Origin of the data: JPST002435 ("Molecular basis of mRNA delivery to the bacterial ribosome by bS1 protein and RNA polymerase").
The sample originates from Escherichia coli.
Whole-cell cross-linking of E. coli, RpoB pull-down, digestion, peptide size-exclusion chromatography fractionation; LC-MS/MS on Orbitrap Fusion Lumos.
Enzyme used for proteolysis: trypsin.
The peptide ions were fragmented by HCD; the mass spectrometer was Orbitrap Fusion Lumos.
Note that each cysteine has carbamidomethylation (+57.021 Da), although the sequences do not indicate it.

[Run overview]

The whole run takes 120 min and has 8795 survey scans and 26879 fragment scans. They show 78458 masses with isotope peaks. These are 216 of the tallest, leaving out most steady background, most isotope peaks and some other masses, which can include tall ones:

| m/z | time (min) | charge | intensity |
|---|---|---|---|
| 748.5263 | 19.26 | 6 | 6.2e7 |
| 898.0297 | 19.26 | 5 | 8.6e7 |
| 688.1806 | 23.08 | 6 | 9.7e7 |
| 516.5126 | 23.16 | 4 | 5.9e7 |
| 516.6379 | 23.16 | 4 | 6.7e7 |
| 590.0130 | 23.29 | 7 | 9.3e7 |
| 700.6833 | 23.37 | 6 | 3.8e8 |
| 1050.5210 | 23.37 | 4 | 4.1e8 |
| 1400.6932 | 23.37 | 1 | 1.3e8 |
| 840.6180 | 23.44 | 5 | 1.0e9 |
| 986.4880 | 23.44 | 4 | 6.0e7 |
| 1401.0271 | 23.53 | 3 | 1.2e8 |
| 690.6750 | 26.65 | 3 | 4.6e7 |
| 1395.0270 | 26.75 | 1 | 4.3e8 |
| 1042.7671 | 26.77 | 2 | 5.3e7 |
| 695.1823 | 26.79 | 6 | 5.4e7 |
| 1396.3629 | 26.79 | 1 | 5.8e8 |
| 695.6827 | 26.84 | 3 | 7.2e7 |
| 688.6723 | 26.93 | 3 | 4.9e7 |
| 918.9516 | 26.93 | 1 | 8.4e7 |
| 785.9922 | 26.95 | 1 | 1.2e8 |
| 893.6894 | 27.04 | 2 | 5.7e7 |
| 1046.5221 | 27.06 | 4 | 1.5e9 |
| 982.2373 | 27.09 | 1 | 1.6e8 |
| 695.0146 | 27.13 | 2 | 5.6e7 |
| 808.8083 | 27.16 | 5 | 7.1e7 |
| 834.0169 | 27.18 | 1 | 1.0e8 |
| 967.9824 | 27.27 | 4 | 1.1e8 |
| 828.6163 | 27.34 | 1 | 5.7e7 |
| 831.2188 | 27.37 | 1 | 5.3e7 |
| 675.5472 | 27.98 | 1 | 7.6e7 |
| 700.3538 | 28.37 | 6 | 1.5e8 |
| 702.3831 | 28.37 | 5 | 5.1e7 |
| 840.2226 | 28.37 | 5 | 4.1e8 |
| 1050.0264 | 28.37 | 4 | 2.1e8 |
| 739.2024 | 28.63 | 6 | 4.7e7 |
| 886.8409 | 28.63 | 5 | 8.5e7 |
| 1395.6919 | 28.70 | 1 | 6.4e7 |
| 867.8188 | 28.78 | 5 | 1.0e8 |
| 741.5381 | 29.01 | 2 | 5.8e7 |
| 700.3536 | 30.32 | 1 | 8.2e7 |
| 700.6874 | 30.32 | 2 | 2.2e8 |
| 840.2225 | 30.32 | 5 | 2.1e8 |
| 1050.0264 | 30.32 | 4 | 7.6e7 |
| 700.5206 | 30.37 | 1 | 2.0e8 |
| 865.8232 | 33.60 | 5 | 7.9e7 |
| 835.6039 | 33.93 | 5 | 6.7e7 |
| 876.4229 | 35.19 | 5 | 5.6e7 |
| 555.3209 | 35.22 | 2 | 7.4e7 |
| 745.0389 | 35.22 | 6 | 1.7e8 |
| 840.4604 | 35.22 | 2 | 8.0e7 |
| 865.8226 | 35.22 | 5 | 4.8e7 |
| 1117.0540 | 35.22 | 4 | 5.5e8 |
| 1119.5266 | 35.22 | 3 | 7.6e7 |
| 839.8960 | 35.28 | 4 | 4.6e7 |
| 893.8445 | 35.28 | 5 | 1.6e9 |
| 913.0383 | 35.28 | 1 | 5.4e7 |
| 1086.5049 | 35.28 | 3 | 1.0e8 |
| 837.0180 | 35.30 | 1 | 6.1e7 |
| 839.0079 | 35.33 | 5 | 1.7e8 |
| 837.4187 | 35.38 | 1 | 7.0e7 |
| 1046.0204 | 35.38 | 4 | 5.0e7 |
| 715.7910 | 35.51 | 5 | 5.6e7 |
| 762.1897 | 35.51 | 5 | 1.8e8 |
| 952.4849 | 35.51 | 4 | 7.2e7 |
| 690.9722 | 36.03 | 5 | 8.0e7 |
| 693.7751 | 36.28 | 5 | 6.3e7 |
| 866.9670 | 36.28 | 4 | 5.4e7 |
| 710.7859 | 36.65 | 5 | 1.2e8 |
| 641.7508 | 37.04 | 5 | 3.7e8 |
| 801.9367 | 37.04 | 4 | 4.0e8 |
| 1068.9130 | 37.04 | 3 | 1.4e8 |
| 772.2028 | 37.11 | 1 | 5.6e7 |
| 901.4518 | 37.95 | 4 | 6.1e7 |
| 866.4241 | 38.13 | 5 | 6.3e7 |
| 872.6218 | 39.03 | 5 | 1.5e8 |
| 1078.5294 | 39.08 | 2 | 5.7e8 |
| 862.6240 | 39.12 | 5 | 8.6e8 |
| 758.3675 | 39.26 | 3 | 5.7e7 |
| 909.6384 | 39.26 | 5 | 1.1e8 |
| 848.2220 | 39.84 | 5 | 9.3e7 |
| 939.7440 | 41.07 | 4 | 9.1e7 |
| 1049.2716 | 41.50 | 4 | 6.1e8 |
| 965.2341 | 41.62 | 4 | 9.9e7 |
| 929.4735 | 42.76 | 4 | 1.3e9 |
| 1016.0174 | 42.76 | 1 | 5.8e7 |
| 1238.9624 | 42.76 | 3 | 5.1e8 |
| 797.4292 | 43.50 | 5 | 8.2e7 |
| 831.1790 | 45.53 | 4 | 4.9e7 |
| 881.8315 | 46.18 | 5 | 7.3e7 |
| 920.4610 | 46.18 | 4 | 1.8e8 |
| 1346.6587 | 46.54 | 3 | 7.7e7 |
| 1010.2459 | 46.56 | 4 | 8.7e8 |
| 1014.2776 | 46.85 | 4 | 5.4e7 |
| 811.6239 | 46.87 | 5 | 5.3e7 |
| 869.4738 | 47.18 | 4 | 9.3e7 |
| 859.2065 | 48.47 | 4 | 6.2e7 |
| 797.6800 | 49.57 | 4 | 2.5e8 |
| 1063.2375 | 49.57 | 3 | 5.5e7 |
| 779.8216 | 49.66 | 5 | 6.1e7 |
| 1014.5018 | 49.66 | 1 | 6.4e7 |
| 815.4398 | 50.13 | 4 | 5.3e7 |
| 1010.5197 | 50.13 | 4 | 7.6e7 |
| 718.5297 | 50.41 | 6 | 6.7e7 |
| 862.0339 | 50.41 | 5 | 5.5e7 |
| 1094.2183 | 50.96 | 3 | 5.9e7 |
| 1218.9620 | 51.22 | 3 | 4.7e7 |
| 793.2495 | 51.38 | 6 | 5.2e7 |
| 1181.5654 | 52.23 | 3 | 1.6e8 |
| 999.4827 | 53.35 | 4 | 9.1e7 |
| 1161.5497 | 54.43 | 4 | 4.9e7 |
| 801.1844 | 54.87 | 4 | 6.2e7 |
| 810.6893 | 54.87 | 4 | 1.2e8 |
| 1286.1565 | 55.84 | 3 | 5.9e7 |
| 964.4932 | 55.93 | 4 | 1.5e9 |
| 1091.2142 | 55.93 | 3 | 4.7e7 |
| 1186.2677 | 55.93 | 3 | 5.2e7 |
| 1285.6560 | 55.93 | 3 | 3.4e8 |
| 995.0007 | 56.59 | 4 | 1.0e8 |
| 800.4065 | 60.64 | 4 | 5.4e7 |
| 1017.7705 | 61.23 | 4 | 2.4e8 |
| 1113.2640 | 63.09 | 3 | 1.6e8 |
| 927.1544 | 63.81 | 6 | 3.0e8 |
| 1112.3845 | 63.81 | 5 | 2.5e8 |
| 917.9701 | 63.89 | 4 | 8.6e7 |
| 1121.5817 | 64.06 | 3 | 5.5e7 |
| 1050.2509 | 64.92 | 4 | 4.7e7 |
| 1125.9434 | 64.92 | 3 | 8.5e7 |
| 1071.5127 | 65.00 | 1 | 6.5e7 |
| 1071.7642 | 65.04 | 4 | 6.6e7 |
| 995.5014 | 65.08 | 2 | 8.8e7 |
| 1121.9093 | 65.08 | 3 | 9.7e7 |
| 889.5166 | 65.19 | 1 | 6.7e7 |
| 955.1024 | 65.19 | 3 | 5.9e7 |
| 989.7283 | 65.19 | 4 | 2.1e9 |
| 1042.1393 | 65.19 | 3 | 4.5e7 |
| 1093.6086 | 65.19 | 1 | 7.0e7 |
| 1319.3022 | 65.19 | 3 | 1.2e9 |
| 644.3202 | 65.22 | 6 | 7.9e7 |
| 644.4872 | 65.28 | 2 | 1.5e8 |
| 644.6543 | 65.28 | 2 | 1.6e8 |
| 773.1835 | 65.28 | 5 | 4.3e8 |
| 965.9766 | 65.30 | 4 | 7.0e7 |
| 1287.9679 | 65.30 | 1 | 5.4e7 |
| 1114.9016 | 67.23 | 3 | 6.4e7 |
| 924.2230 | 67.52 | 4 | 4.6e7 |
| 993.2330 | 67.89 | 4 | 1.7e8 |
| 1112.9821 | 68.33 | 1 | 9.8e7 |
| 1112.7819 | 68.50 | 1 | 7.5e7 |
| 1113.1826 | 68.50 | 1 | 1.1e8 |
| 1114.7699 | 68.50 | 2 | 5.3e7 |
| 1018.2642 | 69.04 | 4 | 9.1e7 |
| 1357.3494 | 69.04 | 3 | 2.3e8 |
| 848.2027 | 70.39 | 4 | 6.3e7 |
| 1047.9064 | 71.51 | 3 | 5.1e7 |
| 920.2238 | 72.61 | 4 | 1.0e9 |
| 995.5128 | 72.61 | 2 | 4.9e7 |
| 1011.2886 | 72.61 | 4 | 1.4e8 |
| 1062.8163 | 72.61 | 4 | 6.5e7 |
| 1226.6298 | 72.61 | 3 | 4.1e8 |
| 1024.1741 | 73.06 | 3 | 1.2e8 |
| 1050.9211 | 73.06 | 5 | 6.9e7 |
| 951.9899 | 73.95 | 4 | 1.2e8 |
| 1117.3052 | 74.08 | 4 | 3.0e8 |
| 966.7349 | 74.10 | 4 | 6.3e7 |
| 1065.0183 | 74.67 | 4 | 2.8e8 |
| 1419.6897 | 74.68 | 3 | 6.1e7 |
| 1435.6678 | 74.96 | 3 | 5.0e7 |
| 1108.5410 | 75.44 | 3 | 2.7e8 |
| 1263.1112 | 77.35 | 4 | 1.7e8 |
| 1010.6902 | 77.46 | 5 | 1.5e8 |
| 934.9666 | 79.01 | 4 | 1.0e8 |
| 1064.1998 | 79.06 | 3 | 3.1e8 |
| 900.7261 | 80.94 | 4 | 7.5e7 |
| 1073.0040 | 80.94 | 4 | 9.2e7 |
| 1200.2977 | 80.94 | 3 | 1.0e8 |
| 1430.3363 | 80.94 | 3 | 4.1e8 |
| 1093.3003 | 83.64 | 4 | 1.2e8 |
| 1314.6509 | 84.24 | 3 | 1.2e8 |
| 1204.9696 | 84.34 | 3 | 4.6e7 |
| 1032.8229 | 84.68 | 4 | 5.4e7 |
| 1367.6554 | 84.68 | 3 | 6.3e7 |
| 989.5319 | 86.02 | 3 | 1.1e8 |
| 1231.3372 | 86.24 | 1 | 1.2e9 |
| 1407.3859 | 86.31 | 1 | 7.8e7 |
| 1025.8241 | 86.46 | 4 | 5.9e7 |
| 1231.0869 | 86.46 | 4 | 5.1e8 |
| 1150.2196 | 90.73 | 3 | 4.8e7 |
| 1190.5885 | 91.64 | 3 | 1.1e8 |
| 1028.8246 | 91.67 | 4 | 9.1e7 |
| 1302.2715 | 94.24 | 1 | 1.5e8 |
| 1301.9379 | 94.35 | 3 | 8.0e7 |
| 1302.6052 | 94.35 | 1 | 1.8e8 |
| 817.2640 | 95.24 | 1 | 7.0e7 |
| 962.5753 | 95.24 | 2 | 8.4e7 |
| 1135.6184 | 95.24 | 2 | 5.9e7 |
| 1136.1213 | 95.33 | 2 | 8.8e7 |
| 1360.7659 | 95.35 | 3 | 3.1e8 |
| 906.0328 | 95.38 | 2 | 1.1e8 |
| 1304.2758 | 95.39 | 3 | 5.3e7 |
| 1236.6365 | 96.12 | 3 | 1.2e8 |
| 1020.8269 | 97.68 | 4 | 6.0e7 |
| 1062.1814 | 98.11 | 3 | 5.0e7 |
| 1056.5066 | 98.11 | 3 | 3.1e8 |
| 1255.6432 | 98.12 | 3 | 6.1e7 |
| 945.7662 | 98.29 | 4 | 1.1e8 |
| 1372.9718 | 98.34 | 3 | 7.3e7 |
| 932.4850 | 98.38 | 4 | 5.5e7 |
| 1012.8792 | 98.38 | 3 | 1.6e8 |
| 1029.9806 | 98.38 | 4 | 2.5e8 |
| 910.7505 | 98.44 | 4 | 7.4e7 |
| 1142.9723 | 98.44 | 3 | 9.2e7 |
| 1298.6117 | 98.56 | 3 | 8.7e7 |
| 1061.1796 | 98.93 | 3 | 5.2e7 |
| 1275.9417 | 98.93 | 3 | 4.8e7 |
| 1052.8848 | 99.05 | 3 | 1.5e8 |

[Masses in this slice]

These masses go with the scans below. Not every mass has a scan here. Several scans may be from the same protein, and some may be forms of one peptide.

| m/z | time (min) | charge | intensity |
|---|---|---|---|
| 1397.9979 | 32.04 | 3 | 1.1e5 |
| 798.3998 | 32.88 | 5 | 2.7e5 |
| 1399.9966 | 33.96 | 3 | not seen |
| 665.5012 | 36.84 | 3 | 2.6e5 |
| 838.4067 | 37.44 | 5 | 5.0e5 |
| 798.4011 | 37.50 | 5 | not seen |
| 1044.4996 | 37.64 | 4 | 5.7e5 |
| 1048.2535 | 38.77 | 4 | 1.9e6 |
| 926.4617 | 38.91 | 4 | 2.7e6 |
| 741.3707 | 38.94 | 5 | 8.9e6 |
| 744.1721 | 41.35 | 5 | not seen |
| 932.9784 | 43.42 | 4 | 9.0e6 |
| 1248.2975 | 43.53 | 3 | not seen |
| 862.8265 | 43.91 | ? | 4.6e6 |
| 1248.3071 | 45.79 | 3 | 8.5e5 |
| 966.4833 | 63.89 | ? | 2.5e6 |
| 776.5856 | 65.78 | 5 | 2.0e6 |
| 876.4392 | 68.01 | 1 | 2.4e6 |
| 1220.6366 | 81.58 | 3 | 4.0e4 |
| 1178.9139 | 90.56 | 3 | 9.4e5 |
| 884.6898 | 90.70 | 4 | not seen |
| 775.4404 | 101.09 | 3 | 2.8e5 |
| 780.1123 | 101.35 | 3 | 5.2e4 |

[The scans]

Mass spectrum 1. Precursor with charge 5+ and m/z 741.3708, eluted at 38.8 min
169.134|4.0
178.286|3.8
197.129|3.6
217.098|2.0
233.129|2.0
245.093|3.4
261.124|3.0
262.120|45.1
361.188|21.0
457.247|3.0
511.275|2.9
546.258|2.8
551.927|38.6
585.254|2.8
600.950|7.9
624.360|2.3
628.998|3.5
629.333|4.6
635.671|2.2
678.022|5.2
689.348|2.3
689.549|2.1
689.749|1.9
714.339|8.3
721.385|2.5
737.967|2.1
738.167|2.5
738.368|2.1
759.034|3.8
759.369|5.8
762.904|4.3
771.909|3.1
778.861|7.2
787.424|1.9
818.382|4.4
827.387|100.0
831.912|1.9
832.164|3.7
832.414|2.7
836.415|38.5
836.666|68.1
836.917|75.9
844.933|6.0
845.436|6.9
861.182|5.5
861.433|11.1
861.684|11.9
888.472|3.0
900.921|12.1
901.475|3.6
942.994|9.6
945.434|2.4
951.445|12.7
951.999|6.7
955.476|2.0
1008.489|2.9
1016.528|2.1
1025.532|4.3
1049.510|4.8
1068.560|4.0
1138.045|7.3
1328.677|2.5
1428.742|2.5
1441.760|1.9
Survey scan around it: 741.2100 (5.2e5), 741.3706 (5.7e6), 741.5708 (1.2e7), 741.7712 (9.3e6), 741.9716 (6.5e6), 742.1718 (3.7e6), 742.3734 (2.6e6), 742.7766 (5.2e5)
Call: FNVPVSDADIEKLPYITFPEGSEEHTYLHAQR, 99%
Source protein: Pyruvate dehydrogenase E1 component (aceE, P0AFG9)
What each peak is: 169.134 int(VP-CO), 197.129 int(VP), 233.129 int(PY-CO), 245.093 b2-NH3, 261.124 int(PY), 262.120 b2, 361.188 b3, 511.275 y4, 551.927 y14^3, 585.254 int(PVSDAD), 600.950 y15^3, 624.360 y5, 714.339 y12^2, 737.967 precursor-NH3^5, 738.167 precursor-NH3^5 M+1, 738.368 precursor-NH3^5 M+2, 759.034 y19^3, 759.369 b7, 778.861 y13^2, 787.424 y6, 818.382 y14-H2O^2, 827.387 y14^2, 836.415 b15-NH3^2, 836.917 b15-NH3^2 M+1, 844.933 b15^2, 845.436 b15^2 M+1, 888.472 y7, 900.921 y15^2, 901.475 b16^2, 942.994 b17-H2O^2, 945.434 b9, 951.445 y16^2, 951.999 b17^2, 1016.528 b18-H2O^2, 1025.532 y8, 1049.510 y27^3, 1138.045 y19^2, 1428.742 b13

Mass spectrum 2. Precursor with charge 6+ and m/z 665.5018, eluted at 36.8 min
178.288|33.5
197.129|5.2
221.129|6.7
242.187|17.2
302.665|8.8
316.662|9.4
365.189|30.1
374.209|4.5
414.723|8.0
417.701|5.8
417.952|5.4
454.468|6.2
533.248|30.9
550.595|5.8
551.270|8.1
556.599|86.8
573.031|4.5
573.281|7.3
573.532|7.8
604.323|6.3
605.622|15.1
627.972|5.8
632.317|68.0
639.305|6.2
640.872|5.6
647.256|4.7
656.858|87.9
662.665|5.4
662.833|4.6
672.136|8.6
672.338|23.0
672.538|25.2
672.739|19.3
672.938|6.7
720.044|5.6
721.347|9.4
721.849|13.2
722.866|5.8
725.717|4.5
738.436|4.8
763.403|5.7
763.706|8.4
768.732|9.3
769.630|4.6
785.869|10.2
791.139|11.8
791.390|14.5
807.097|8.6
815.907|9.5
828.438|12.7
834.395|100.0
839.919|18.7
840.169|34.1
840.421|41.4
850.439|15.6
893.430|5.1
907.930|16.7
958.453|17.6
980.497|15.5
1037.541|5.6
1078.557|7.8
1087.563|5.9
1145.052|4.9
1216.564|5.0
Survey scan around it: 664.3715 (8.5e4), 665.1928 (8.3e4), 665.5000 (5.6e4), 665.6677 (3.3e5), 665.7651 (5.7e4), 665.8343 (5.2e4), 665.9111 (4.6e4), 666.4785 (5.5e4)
Call: DRFNVPVSDADIEKLPYITFPEGSE(me)EHTYLHAQR, 15%; or DRFNVPVSDADIEKLPYITFPEGSEE(me)HTYLHAQR, 15%; or something else, 70%
The doubt is over which residue is modified.
Source protein: Pyruvate dehydrogenase E1 component (aceE, P0AFG9), if the peptide is right
What each peak is for the leading candidate: 197.129 int(VP), 242.187 int(KL), 316.662 b5^2, 365.189 b6^2, 374.209 int(LPY), 414.723 b7^2, 533.248 b4, 551.270 b10^2, 556.599 y14^3, 604.323 a5, 605.622 y15^3, 632.317 b5, 639.305 y16^3, 662.665 precursor-NH3^6, 662.833 precursor-NH3^6 M+1, 721.347 y12^2, 721.849 y12^2 M+1, 763.706 y19^3, 785.869 y13^2, 828.438 b7, 834.395 y14^2, 850.439 b15^2, 907.930 y15^2, 958.453 y16^2, 980.497 b17^2, 1078.557 b19-H2O^2, 1087.563 b19^2, 1145.052 y19^2, 1216.564 b11

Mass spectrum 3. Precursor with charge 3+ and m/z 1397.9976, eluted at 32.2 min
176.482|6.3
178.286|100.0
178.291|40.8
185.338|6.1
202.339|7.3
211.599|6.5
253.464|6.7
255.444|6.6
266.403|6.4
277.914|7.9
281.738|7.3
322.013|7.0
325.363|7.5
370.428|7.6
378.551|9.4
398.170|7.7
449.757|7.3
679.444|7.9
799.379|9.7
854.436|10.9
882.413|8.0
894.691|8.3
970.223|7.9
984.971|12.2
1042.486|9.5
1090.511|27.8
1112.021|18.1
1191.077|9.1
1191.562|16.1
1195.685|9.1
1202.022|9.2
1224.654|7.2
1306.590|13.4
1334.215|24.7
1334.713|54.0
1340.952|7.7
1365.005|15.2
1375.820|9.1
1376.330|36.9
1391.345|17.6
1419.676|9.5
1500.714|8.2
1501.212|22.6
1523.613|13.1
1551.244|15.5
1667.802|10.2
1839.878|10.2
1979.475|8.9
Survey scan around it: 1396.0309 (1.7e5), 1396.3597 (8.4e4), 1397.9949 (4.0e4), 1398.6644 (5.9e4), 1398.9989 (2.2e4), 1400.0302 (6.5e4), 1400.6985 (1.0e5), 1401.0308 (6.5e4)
Call: VASGEAGGITQHIGAYHVETEN(deam)GMITFLDTPGHAAFTSM(ox)R at M+1, 60%; or something else, 40%
Source protein: Translation initiation factor IF-2 (infB, P0A706), if the peptide is right
What each peak is: 799.379 y7, 984.971 y18^2, 1042.486 y19^2, 1090.511 y10, 1112.021 b22^2, 1191.562 y11, 1306.590 y12, 1340.952 y38^3, 1376.330 precursor-CH4SO^3, 1419.676 y13, 1500.714 b29^2, 1501.212 b29^2 M+1, 1551.244 b30^2, 1667.802 y15

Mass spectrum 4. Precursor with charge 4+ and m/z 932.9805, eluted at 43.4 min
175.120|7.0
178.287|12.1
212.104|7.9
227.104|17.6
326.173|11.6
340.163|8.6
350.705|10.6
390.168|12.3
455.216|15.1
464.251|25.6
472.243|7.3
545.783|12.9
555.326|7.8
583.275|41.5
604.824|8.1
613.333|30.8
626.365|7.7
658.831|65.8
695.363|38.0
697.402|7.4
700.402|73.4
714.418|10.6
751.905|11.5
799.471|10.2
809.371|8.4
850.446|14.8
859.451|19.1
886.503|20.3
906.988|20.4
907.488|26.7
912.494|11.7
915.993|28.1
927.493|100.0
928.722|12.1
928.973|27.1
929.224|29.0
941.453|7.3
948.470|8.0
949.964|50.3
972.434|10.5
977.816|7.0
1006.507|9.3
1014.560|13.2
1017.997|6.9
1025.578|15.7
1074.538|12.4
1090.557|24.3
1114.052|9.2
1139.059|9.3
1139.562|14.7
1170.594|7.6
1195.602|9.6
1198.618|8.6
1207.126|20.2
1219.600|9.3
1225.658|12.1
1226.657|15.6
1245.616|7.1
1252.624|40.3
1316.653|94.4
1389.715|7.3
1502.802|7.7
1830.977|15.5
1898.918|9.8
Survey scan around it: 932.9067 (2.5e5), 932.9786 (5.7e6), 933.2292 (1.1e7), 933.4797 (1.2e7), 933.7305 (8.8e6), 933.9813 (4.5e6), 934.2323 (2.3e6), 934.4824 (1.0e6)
Call: KGGVNVAAGTGISNYINTIPVEEQPEYPGNLELER, 90%
Source protein: Pyruvate dehydrogenase E1 component (aceE, P0AFG9)
What each peak is: 175.120 y1, 227.104 int(PE), 326.173 int(PVE), 390.168 int(PEY), 455.216 int(PVEE), 464.251 y8^2, 545.783 y9^2, 555.326 b6, 583.275 int(PVEEQ), 604.824 b14-H2O^2, 626.365 b7, 658.831 y11^2, 695.363 b15^2, 697.402 b8, 751.905 b16^2, 850.446 b18-H2O^2, 859.451 b18^2, 906.988 b19-H2O^2, 907.488 b19-NH3^2, 912.494 b11, 915.993 b19^2, 927.493 y8, 928.722 precursor-NH3^4, 928.973 precursor-NH3^4 M+1, 929.224 precursor-NH3^4 M+2, 941.453 y16-NH3^2, 949.964 y16^2, 1006.507 y17^2, 1025.578 b12, 1090.557 y9, 1114.052 y19^2, 1170.594 y20^2, 1198.618 b24-NH3^2, 1207.126 b24^2, 1219.600 y10, 1226.657 b14, 1316.653 y11, 1389.715 b15, 1502.802 b16, 1830.977 b19, 1898.918 y16

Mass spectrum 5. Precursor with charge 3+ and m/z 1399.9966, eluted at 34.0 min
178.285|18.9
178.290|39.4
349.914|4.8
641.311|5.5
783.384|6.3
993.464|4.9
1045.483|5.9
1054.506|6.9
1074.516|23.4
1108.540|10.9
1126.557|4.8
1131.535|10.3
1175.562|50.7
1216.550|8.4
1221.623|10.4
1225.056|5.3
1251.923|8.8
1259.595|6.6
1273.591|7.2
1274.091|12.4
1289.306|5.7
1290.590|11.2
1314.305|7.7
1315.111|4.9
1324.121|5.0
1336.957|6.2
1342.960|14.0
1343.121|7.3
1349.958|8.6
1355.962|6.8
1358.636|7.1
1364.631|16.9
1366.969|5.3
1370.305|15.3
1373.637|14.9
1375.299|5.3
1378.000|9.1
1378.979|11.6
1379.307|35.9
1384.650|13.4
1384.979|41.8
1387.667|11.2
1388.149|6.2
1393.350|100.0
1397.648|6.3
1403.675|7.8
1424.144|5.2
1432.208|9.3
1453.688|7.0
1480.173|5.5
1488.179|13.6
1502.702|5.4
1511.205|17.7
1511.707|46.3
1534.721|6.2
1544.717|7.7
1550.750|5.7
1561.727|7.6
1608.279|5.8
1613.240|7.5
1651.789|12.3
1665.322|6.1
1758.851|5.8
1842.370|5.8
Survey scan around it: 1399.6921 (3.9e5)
Call: VASGEAGGITQHIGAYHVETENGMITFLDTPGHAAFTSMR and an aluminium ion in place of three protons (+23.958 Da), position not fixed by the fragments, 40%; or something else, 60%
Source protein: Translation initiation factor IF-2 (infB, P0A706), if the peptide is right
What each peak is: 641.311 y5, 783.384 y7, 1074.516 y10, 1108.540 b12, 1175.562 y11, 1221.623 b13, 1274.091 b25^2, 1290.590 y12, 1366.969 y39^3, 1403.675 y13, 1480.173 y27-H2O^2, 1550.750 y14, 1651.789 y15, 1842.370 y34^2

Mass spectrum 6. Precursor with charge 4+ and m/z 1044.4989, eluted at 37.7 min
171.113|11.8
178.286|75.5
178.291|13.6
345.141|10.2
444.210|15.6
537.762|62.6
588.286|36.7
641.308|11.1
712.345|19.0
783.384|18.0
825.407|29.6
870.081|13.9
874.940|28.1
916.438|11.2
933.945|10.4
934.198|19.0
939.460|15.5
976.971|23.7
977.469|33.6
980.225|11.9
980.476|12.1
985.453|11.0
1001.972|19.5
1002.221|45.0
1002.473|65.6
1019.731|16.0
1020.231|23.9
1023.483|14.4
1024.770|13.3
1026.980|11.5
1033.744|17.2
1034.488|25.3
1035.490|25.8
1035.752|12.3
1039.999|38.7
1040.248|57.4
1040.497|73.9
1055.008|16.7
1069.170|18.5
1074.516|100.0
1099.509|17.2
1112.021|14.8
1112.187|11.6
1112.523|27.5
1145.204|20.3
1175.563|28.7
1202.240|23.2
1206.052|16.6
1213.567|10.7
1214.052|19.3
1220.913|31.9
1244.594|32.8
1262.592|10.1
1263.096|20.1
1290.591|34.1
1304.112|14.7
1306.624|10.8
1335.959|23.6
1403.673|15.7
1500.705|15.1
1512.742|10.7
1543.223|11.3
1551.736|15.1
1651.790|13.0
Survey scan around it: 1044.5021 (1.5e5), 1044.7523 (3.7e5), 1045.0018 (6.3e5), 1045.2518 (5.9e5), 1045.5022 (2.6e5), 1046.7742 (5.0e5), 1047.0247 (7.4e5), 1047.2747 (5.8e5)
Call: VASGEAGGITQHIGAYHVETEN(deam)GMITFLDTPGHAAFTSMR, 98%
Source protein: Translation initiation factor IF-2 (infB, P0A706)
What each peak is: 171.113 b2, 345.141 int(ASGE), 444.210 b5, 537.762 y10^2, 588.286 y11^2, 641.308 y5, 712.345 y6, 783.384 y7, 825.407 b17^2, 874.940 b18^2, 939.460 b19^2, 976.971 y18^2, 977.469 y9, 985.453 y27^3, 1001.972 y38^4, 1002.221 y38^4 M+1, 1002.473 y38^4 M+2, 1019.731 y39^4, 1034.488 y19^2, 1039.999 precursor-H2O^4, 1040.248 precursor-NH3^4, 1040.497 precursor-NH3^4 M+1, 1074.516 y10, 1112.021 b22^2, 1112.523 b22^2 M+1, 1145.204 y31^3, 1175.563 y11, 1206.052 b24^2, 1214.052 y22^2, 1220.913 y34^3, 1244.594 y35^3, 1262.592 b25^2, 1263.096 b25^2 M+1, 1290.591 y12, 1304.112 b26-H2O^2, 1306.624 y37^3, 1403.673 y13, 1500.705 b29^2, 1512.742 b16, 1651.790 y15

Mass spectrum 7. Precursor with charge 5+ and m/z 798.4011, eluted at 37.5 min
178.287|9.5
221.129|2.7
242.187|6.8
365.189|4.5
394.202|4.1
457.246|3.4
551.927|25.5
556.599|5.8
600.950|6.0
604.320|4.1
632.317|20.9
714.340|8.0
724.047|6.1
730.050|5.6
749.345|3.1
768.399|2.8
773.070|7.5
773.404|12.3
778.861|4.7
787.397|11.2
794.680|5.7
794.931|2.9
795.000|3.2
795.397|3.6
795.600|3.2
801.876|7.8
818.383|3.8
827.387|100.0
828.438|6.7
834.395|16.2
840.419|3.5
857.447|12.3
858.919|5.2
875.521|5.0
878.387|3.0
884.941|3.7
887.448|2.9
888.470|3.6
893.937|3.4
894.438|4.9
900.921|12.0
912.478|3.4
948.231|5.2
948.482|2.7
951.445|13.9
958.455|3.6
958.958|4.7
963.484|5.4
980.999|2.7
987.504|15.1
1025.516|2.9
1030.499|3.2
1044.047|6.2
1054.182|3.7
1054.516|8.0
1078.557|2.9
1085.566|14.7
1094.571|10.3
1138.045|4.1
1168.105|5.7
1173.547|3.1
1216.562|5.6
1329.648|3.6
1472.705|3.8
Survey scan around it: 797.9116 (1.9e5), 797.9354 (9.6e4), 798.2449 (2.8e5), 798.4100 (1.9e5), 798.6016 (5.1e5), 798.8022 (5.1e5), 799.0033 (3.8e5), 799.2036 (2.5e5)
Relative to scan 1, the neutral mass is about 285.15 Da heavier. The peaks in common include scan 1's y12^2, y13^2, y14^2, y14^3, y15^2, y15^3, y16^2 and y19^2. Moved by the same mass, divided by the ion's charge: that scan's b15^2 to 987.504 (b17^2 here), b16^2 to 1044.047 (b18^2 here), b17^2 to 1094.571 (b19^2 here).
Call: DRFNVPVSDADIE(me)KLPYITFPEGSEEHTYLHAQR, 85%; or something else, 15%
Source protein: Pyruvate dehydrogenase E1 component (aceE, P0AFG9)
What each peak is: 242.187 int(KL), 365.189 b6^2, 551.927 y14^3, 600.950 y15^3, 604.320 b16^3, 632.317 b5, 714.340 y12^2, 730.050 b19^3, 778.861 y13^2, 795.000 precursor-NH3^5, 818.383 y14-H2O^2, 827.387 y14^2, 828.438 b7, 857.447 b15^2, 888.470 y7, 900.921 y15^2, 951.445 y16^2, 987.504 b17^2, 1030.499 b9, 1044.047 b18^2, 1054.182 y27^3, 1054.516 y27^3 M+1, 1085.566 b19-H2O^2, 1094.571 b19^2, 1138.045 y19^2, 1168.105 b20^2, 1216.562 b11, 1329.648 b12, 1472.705 b13

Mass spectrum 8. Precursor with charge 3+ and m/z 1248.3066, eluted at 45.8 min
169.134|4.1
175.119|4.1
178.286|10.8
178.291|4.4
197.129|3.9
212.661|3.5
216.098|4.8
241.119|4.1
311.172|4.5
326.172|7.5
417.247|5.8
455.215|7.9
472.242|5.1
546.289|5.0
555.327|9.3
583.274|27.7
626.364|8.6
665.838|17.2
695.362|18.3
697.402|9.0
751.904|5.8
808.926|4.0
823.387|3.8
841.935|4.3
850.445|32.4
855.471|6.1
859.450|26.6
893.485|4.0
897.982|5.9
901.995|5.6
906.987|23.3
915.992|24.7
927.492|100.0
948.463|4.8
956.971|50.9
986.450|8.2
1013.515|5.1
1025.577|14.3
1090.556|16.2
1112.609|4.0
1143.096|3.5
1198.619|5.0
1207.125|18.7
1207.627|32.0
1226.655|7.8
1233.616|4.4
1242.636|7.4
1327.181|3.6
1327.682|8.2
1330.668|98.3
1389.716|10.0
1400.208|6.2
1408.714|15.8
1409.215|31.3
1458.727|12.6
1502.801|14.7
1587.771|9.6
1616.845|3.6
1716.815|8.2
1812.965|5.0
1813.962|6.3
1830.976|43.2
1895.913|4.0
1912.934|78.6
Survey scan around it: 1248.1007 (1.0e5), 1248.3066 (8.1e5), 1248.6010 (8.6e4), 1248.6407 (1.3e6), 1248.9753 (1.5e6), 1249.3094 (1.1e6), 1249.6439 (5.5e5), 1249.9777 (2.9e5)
Compared with scan 4, the neutral mass is about 14.01 Da heavier. Recurring here: that scan's b16^2, b18^2, b19, b19^2, b24^2, y1, y8 and y9. Moved by the same mass, divided by the ion's charge: scan 4's y10 to 1233.616, y11 to 1330.668, y11^2 to 665.838, y16 to 1912.934, y16^2 to 956.971.
Call: KGGVNVAAGTGISNYINTIPVEEQPE(me)YPGNLELER, 90%
Source protein: Pyruvate dehydrogenase E1 component (aceE, P0AFG9)
What each peak is: 169.134 int(PV-CO), 175.119 y1, 197.129 int(PV), 216.098 int(NT), 241.119 int(PE(me)), 326.172 int(PVE), 417.247 y3, 455.215 int(PVEE), 546.289 y4, 555.327 b6, 583.274 int(PVEEQ), 626.364 b7, 665.838 y11^2, 695.362 b15^2, 697.402 b8, 751.904 b16^2, 808.926 b17^2, 850.445 b18-H2O^2, 855.471 b10, 859.450 b18^2, 906.987 b19-H2O^2, 915.992 b19^2, 927.492 y8, 948.463 y16-NH3^2, 956.971 y16^2, 1013.515 y17^2, 1025.577 b12, 1090.556 y9, 1112.609 b13, 1143.096 b23^2, 1198.619 b24-NH3^2, 1207.125 b24^2, 1207.627 b24^2 M+1, 1226.655 b14, 1233.616 y10, 1242.636 precursor-NH3^3, 1327.181 b26^2, 1327.682 b26^2 M+1, 1330.668 y11, 1389.716 b15, 1400.208 b27-NH3^2, 1408.714 b27^2, 1409.215 b27^2 M+1, 1458.727 y12, 1502.801 b16, 1587.771 y13, 1616.845 b17, 1716.815 y14, 1812.965 b19-H2O, 1813.962 b19-NH3, 1830.976 b19, 1895.913 y16-NH3, 1912.934 y16

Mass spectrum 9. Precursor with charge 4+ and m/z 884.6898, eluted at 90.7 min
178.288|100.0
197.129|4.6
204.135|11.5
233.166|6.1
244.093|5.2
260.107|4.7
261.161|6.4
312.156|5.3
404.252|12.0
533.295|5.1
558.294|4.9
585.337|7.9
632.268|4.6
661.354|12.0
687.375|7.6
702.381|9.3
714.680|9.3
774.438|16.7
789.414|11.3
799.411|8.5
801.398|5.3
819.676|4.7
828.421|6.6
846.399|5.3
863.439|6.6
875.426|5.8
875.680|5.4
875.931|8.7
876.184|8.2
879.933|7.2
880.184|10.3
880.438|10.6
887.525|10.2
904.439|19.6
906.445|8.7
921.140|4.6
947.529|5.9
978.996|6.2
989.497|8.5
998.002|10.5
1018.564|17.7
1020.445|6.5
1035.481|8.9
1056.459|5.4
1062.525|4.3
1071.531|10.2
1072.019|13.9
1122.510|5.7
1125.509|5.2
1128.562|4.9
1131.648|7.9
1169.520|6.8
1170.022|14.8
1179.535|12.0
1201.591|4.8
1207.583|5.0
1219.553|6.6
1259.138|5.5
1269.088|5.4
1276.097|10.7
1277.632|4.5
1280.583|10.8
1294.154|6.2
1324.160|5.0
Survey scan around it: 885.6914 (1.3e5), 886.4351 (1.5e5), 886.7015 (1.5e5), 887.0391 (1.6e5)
Call: QTSFNAVAELINAGHQEIAFLTGSMDSPTSIER at M+1, 85%; or something else, 15%
Source protein: HTH-type transcriptional regulator AscG (ascG, P24242)
What each peak is: 632.268 b6-NH3, 702.381 y6, 789.414 y7, 801.398 b8-H2O, 879.933 precursor-H2O^4, 880.184 precursor-NH3^4, 880.438 precursor-NH3^4 M+1, 904.439 y8, 989.497 b19-NH3^2, 998.002 b19^2, 1035.481 y9, 1062.525 b20-H2O^2, 1071.531 b20^2, 1122.510 y10, 1179.535 y11, 1280.583 y12, 1294.154 y24^2

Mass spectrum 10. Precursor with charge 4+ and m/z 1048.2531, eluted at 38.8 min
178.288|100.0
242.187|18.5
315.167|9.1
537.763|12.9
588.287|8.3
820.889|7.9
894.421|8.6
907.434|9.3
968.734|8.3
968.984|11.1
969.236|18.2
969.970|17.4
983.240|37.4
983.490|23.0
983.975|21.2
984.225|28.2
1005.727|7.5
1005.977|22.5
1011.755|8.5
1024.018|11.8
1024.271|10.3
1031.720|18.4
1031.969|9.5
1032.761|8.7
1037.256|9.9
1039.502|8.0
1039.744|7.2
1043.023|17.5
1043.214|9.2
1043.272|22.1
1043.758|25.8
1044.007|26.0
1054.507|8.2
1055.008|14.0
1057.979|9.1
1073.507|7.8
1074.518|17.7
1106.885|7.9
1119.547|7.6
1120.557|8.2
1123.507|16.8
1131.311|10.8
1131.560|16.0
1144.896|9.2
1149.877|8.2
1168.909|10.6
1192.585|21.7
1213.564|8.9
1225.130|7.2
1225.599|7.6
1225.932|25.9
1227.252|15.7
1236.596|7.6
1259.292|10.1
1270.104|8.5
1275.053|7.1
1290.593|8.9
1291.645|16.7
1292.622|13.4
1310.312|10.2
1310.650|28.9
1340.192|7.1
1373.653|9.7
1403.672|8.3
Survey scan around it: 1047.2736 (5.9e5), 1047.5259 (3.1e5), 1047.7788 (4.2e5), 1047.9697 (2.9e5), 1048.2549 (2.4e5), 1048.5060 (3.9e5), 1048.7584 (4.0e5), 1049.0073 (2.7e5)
Against scan 6, this peptide measures about 15.02 Da heavier. The peaks in common include that scan's y10, y10^2, y11^2, y12 and y13. Shifted by that mass, divided by the ion's charge: scan 6's b24^2 to 1213.564, b25^2 to 1270.104, y34^3 to 1225.932, y38^4 to 1005.727.
Call: VASGEAGGITQHIGAYHVETENGM(ox)ITFLDTPGHAAFTSMR, 60%; or something else, 40%
Source protein: Translation initiation factor IF-2 (infB, P0A706), if the peptide is right
What each peak is: 315.167 b4, 537.763 y10^2, 588.287 y11^2, 1005.727 y38^4, 1005.977 y38^4 M+1, 1039.502 b30^3, 1043.758 precursor-H2O^4, 1044.007 precursor-NH3^4, 1054.507 b21^2, 1055.008 b21^2 M+1, 1074.518 y10, 1213.564 b24^2, 1225.932 y34^3, 1270.104 b25^2, 1290.593 y12, 1292.622 y36^3, 1403.672 y13

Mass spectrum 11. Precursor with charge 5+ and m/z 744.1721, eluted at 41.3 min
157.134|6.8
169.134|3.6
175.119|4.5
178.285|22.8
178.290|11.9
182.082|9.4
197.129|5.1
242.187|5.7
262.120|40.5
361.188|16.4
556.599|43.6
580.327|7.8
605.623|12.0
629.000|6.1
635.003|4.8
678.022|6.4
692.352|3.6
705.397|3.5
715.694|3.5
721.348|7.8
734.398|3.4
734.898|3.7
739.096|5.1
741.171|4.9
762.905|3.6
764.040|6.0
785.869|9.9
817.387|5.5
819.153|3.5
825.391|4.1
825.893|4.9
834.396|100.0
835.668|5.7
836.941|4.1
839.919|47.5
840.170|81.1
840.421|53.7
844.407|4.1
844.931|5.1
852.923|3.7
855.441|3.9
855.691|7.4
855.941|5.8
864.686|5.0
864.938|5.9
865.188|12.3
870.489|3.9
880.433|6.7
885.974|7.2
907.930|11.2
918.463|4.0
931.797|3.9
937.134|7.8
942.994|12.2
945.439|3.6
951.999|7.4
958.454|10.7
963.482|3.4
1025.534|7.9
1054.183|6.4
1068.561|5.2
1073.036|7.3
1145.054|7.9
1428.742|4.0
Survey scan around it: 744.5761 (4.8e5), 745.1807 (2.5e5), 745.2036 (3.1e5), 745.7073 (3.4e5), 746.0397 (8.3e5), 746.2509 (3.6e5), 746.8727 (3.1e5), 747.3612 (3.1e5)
Call: FNVPVSDADIEKLPYITFPEGSE(me)EHTYLHAQR, 20%; or FNVPVSDADIEKLPYITFPEGSEE(me)HTYLHAQR, 20%; or something else, 60%
The doubt is over which residue is modified.
Source protein: Pyruvate dehydrogenase E1 component (aceE, P0AFG9), if the peptide is right
What each peak is for the leading candidate: 169.134 int(VP-CO), 175.119 y1, 197.129 int(VP), 242.187 int(KL), 262.120 b2, 361.188 b3, 556.599 y14^3, 605.623 y15^3, 721.348 y12^2, 785.869 y13^2, 825.391 y14-H2O^2, 825.893 y14-H2O^2 M+1, 834.396 y14^2, 844.931 b15^2, 907.930 y15^2, 942.994 b17-H2O^2, 945.439 b9, 951.999 b17^2, 958.454 y16^2, 1025.534 y8, 1054.183 y27^3, 1145.054 y19^2, 1428.742 b13

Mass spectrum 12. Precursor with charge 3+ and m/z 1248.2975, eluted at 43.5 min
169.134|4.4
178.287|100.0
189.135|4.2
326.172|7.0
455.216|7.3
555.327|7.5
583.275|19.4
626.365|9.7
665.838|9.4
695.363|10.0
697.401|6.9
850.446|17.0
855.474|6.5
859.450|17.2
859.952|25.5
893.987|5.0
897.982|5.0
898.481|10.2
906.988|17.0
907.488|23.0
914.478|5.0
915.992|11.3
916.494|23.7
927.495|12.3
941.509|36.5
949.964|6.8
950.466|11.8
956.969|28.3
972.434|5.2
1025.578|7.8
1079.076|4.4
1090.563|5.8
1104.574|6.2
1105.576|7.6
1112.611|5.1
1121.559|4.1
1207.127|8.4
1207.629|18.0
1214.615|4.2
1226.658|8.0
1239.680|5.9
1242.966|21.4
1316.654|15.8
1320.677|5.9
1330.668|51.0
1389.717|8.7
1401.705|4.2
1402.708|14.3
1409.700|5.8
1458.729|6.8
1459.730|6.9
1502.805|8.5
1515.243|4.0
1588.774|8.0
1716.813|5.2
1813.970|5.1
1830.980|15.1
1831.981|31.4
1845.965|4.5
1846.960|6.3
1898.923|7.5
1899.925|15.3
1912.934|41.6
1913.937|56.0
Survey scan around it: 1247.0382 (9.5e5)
Call: KGGVNVAAGTGISNYINTIPVEEQPEYPGNLELE(me)R, 35%; or KGGVNVAAGTGISNYINTIPVEEQPEYPGNLE(me)LER, 35%; or KGGVNVAAGTGISNYINTIPVEEQPEYPGNLELER(me), 20%
The doubt is over which residue is modified.
Source protein: Pyruvate dehydrogenase E1 component (aceE, P0AFG9)
What each peak is for the leading candidate: 326.172 int(PVE), 455.216 int(PVEE), 555.327 b6, 583.275 int(PVEEQ), 626.365 b7, 665.838 y11^2, 695.363 b15^2, 697.401 b8, 850.446 b18-H2O^2, 855.474 b10, 859.450 b18^2, 859.952 b18^2 M+1, 906.988 b19-H2O^2, 907.488 b19-H2O^2 M+1, 915.992 b19^2, 916.494 b19^2 M+1, 941.509 y8, 956.969 y16^2, 1025.578 b12, 1104.574 y9, 1105.576 y9 M+1, 1112.611 b13, 1207.127 b24^2, 1207.629 b24^2 M+1, 1226.658 b14, 1330.668 y11, 1389.717 b15, 1401.705 b27^2, 1458.729 y12, 1459.730 y12 M+1, 1502.805 b16, 1515.243 y27-NH3^2, 1716.813 y14, 1830.980 b19, 1831.981 b19 M+1, 1912.934 y16, 1913.937 y16 M+1

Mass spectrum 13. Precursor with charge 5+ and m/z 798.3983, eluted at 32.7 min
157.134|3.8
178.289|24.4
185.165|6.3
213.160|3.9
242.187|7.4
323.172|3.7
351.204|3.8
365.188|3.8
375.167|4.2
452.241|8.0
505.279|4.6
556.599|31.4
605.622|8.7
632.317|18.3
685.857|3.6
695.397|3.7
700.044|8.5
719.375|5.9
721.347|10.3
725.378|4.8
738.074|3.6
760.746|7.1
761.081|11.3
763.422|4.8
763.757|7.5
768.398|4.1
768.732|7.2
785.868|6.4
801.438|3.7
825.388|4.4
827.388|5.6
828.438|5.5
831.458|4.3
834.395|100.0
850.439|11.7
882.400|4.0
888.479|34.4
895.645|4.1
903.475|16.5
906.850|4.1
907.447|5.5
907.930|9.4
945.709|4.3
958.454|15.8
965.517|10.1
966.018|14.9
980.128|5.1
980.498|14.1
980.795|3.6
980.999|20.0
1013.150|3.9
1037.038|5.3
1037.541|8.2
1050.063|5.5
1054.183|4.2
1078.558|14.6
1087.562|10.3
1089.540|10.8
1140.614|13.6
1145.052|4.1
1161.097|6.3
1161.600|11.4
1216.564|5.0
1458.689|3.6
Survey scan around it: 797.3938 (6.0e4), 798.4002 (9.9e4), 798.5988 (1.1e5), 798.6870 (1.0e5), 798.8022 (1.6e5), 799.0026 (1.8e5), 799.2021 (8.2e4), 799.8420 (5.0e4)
Call: DRFNVPVSDADIEKLPYITFPEGSE(me)EHTYLHAQR, 20%; or DRFNVPVSDADIEKLPYITFPEGSEE(me)HTYLHAQR, 20%; or something else, 60%
The doubt is over which residue is modified.
Source protein: Pyruvate dehydrogenase E1 component (aceE, P0AFG9), if the peptide is right
What each peak is for the leading candidate: 242.187 int(KL), 365.188 b6^2, 556.599 y14^3, 605.622 y15^3, 632.317 b5, 719.375 int(PYITFP), 721.347 y12^2, 725.378 b19^3, 785.868 y13^2, 825.388 y14-H2O^2, 828.438 b7, 834.395 y14^2, 850.439 b15^2, 888.479 y7, 907.930 y15^2, 958.454 y16^2, 980.498 b17^2, 980.999 b17^2 M+1, 1037.038 b18^2, 1037.541 b18^2 M+1, 1054.183 y27^3, 1078.558 b19-H2O^2, 1087.562 b19^2, 1145.052 y19^2, 1161.097 b20^2, 1161.600 b20^2 M+1, 1216.564 b11, 1458.689 b13

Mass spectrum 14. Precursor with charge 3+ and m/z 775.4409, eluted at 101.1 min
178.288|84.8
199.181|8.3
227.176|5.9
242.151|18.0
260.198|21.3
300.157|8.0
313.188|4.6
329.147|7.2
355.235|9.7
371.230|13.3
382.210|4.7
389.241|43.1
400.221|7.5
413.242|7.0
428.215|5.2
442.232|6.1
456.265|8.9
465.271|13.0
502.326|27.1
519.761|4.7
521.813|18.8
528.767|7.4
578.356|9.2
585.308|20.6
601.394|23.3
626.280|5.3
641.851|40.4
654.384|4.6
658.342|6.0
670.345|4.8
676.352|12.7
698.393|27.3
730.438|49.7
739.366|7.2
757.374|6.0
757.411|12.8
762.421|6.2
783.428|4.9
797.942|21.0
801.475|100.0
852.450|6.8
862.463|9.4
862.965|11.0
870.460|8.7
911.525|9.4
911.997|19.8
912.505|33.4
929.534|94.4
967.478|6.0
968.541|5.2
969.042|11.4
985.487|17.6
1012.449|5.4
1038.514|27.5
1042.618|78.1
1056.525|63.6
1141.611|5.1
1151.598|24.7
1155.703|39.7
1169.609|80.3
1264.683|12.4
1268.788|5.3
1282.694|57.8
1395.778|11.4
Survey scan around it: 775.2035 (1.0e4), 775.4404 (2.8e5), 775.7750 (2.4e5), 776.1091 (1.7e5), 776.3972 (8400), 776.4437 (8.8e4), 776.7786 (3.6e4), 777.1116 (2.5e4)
Call: AGTGIDELLDAILLQAEVLELK, 99%
Source protein: Translation initiation factor IF-2 (infB, P0A706)
What each peak is: 199.181 int(LL-CO), 227.176 int(LL), 242.151 int(LQ), 260.198 y2, 300.157 int(LDA), 313.188 int(LQA), 329.147 int(QAE), 355.235 int(LLQ), 371.230 y3-H2O, 382.210 b5-H2O, 389.241 y3, 400.221 b5, 413.242 int(LLDA), 428.215 int(QAEV), 442.232 int(LQAE), 456.265 y8-H2O^2, 465.271 y8^2, 502.326 y4, 521.813 y9^2, 578.356 y10^2, 601.394 y5, 626.280 b7-H2O, 730.438 y6, 739.366 b8-H2O, 757.374 b8, 801.475 y7, 852.450 b9-H2O, 870.460 b9, 911.525 y8-H2O, 912.505 y8-NH3, 929.534 y8, 967.478 b10-H2O, 985.487 b10, 1038.514 b11-H2O, 1042.618 y9, 1056.525 b11, 1141.611 a12, 1151.598 b12-H2O, 1155.703 y10, 1169.609 b12, 1264.683 b13-H2O, 1268.788 y11, 1282.694 b13, 1395.778 b14

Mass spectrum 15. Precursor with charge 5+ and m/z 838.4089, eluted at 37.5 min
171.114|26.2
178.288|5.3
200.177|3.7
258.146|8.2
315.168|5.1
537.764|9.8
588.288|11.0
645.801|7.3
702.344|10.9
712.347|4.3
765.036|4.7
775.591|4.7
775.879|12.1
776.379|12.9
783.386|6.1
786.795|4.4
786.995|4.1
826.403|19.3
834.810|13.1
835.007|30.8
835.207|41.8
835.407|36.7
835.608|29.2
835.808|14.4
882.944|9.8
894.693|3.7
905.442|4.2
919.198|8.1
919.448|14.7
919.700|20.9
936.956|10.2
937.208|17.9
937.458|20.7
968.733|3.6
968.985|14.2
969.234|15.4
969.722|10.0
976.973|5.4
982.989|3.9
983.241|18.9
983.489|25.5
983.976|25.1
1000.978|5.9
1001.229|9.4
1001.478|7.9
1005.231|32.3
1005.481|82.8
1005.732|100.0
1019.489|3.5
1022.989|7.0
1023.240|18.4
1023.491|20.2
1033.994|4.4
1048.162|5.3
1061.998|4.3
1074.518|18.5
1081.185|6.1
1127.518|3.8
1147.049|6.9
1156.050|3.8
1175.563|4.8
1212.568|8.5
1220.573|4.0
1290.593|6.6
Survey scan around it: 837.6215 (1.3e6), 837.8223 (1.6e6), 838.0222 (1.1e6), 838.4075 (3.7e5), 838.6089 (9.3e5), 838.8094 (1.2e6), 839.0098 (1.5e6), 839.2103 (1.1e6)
Call: VASGEAGGITQHIGAYHVETE(me)NGMITFLDTPGHAAFTSMR, 30%; or VASGEAGGITQHIGAYHVE(me)TENGMITFLDTPGHAAFTSMR, 5%; or something else, 65%
The doubt is over which residue is modified.
Source protein: Translation initiation factor IF-2 (infB, P0A706), if the peptide is right
What each peak is for the leading candidate: 171.114 b2, 258.146 b3, 315.168 b4, 537.764 y10^2, 588.288 y11^2, 645.801 y12^2, 702.344 y13^2, 712.347 y6, 765.036 b23^3, 775.879 y14^2, 776.379 y14^2 M+1, 783.386 y7, 826.403 y15^2, 834.810 precursor-H2O^5, 835.007 precursor-NH3^5, 835.207 precursor-NH3^5 M+1, 835.407 precursor-NH3^5 M+2, 835.608 precursor-NH3^5 M+3, 882.944 y16^2, 976.973 y18^2, 1033.994 y19^2, 1074.518 y10, 1147.049 b23^2, 1156.050 y21^2, 1175.563 y11, 1212.568 b24^2, 1220.573 y22^2, 1290.593 y12

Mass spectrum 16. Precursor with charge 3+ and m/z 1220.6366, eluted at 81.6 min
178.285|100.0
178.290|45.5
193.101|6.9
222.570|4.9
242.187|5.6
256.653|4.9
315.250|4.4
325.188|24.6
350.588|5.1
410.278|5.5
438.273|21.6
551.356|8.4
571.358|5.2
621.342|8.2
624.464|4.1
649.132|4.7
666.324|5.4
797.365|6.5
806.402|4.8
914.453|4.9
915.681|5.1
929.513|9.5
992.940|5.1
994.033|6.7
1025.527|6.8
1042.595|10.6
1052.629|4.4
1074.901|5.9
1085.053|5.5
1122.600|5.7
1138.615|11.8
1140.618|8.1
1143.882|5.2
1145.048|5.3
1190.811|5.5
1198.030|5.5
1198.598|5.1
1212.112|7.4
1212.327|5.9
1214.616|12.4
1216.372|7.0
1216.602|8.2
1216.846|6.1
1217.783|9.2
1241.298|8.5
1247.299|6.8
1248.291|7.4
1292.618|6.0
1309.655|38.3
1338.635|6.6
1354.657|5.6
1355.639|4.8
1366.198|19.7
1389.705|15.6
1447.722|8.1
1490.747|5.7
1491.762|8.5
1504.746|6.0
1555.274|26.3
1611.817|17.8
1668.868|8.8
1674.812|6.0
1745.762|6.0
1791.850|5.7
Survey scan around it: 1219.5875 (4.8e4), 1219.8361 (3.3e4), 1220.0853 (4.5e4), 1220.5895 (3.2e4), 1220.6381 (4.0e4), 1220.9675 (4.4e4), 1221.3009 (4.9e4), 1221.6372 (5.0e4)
Call: PVQIITNYLPLANYLIDQEHDSVIIMGGQYNK, 90%
Source protein: HTH-type transcriptional regulator UlaR (ulaR, P0A9W2)
What each peak is: 325.188 b3, 410.278 a4, 438.273 b4, 551.356 b5, 666.324 y6, 797.365 y7, 929.513 b8, 1042.595 b9, 1122.600 y10, 1309.655 y23^2, 1366.198 y24^2, 1447.722 y25^2, 1504.746 y26^2, 1555.274 y27^2, 1611.817 y28^2

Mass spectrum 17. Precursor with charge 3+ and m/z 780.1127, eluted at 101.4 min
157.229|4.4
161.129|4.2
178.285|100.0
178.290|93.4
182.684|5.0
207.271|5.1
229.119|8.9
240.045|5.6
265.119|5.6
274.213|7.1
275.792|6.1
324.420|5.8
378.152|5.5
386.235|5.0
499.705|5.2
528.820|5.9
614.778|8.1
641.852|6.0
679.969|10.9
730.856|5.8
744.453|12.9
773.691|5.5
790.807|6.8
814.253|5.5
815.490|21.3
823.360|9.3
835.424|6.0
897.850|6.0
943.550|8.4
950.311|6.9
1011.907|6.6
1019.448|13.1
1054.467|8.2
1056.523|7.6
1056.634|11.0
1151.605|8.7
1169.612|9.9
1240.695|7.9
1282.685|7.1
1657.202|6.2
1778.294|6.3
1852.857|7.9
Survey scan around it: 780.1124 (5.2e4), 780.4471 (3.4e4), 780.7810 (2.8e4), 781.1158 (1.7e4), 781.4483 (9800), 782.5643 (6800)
Call: unidentified

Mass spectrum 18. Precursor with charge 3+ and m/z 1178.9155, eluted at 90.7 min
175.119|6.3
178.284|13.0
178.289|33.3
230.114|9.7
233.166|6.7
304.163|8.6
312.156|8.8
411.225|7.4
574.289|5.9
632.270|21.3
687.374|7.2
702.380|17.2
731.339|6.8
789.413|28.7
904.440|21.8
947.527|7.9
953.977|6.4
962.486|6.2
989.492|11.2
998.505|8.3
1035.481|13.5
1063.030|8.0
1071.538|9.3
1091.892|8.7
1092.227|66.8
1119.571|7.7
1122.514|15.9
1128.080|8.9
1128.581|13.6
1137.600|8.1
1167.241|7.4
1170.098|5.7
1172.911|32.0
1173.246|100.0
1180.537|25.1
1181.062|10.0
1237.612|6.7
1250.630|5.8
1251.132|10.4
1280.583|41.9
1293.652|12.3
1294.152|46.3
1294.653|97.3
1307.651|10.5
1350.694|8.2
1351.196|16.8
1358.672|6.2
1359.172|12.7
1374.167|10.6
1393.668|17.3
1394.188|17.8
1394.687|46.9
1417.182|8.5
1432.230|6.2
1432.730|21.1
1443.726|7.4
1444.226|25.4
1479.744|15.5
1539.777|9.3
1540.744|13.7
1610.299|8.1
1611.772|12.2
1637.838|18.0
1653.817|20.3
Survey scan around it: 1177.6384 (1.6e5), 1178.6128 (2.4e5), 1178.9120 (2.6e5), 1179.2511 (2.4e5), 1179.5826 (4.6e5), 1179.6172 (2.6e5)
Call: QTSFNAVAELINAGHQEIAFLTGSMDSPTSIER, 99%
Source protein: HTH-type transcriptional regulator AscG (ascG, P24242)
What each peak is: 175.119 y1, 230.114 b2, 304.163 y2, 632.270 b6-NH3, 702.380 y6, 731.339 b7-NH3, 789.413 y7, 904.440 y8, 953.977 b18-NH3^2, 962.486 b18^2, 989.492 b19-NH3^2, 1035.481 y9, 1063.030 b20-NH3^2, 1071.538 b20^2, 1119.571 b21-NH3^2, 1122.514 y10, 1128.080 b21^2, 1128.581 b21^2 M+1, 1170.098 b22-NH3^2, 1172.911 precursor-H2O^3, 1173.246 precursor-NH3^3, 1181.062 y22^2, 1237.612 y23^2, 1250.630 b24^2, 1251.132 b24^2 M+1, 1280.583 y12, 1294.152 y24^2, 1294.653 y24^2 M+1, 1358.672 y25^2, 1359.172 y25^2 M+1, 1393.668 y13, 1394.188 y26^2, 1394.687 y26^2 M+1, 1417.182 b27^2, 1443.726 y27^2, 1540.744 y14, 1611.772 y15

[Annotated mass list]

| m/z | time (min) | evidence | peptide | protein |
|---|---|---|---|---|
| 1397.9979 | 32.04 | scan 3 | VASGEAGGITQHIGAYHVETEN(deam)GMITFLDTPGHAAFTSM(ox)R at M+1 (uncertain) | infB, if the peptide is right |
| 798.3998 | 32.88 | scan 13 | DRFNVPVSDADIEKLPYITFPEGSE(me)EHTYLHAQR (only a guess) | aceE, if the peptide is right |
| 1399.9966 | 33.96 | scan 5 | VASGEAGGITQHIGAYHVETENGMITFLDTPGHAAFTSMR with an aluminium ion in place of three protons (+23.958 Da); the site is not settled (only a guess) | infB, if the peptide is right |
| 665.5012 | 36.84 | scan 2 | DRFNVPVSDADIEKLPYITFPEGSE(me)EHTYLHAQR (only a guess) | aceE, if the peptide is right |
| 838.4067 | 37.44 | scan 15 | VASGEAGGITQHIGAYHVETE(me)NGMITFLDTPGHAAFTSMR (only a guess) | infB, if the peptide is right |
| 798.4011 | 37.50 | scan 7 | DRFNVPVSDADIE(me)KLPYITFPEGSEEHTYLHAQR | aceE |
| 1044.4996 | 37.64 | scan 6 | VASGEAGGITQHIGAYHVETEN(deam)GMITFLDTPGHAAFTSMR | infB |
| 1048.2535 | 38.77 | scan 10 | VASGEAGGITQHIGAYHVETENGM(ox)ITFLDTPGHAAFTSMR (uncertain) | infB, if the peptide is right |
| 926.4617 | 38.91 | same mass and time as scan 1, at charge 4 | FNVPVSDADIEKLPYITFPEGSEEHTYLHAQR | aceE |
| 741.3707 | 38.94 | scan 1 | FNVPVSDADIEKLPYITFPEGSEEHTYLHAQR | aceE |
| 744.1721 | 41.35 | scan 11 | FNVPVSDADIEKLPYITFPEGSE(me)EHTYLHAQR (only a guess) | aceE, if the peptide is right |
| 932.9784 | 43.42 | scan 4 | KGGVNVAAGTGISNYINTIPVEEQPEYPGNLELER | aceE |
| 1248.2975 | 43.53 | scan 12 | KGGVNVAAGTGISNYINTIPVEEQPEYPGNLELE(me)R (site uncertain) | aceE |
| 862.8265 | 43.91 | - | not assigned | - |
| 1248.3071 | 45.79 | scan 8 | KGGVNVAAGTGISNYINTIPVEEQPE(me)YPGNLELER | aceE |
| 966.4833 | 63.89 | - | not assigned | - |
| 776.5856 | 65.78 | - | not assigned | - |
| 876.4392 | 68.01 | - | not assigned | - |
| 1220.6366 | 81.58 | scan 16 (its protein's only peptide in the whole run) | PVQIITNYLPLANYLIDQEHDSVIIMGGQYNK | ulaR (rests on one peptide) |
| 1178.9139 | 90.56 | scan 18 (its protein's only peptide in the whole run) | QTSFNAVAELINAGHQEIAFLTGSMDSPTSIER | ascG (rests on one peptide) |
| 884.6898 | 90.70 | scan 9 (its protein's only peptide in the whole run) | QTSFNAVAELINAGHQEIAFLTGSMDSPTSIER at M+1 | ascG (rests on one peptide) |
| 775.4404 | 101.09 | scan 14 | AGTGIDELLDAILLQAEVLELK | infB |
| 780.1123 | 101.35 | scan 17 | not assigned | - |

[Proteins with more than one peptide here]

- Scans 1, 4, 7, 8 and 12: 3 peptides of Pyruvate dehydrogenase E1 component (aceE, P0AFG9). These scans cover residues 46-80 and 423-456 of its 887 residues. Scans 2, 11 and 13 may belong here too.
- Scans 6 and 14: 2 peptides of Translation initiation factor IF-2 (infB, P0A706). These scans cover residues 416-455 and 537-558 of its 890 residues. Scans 3, 5, 10 and 15 may belong here too.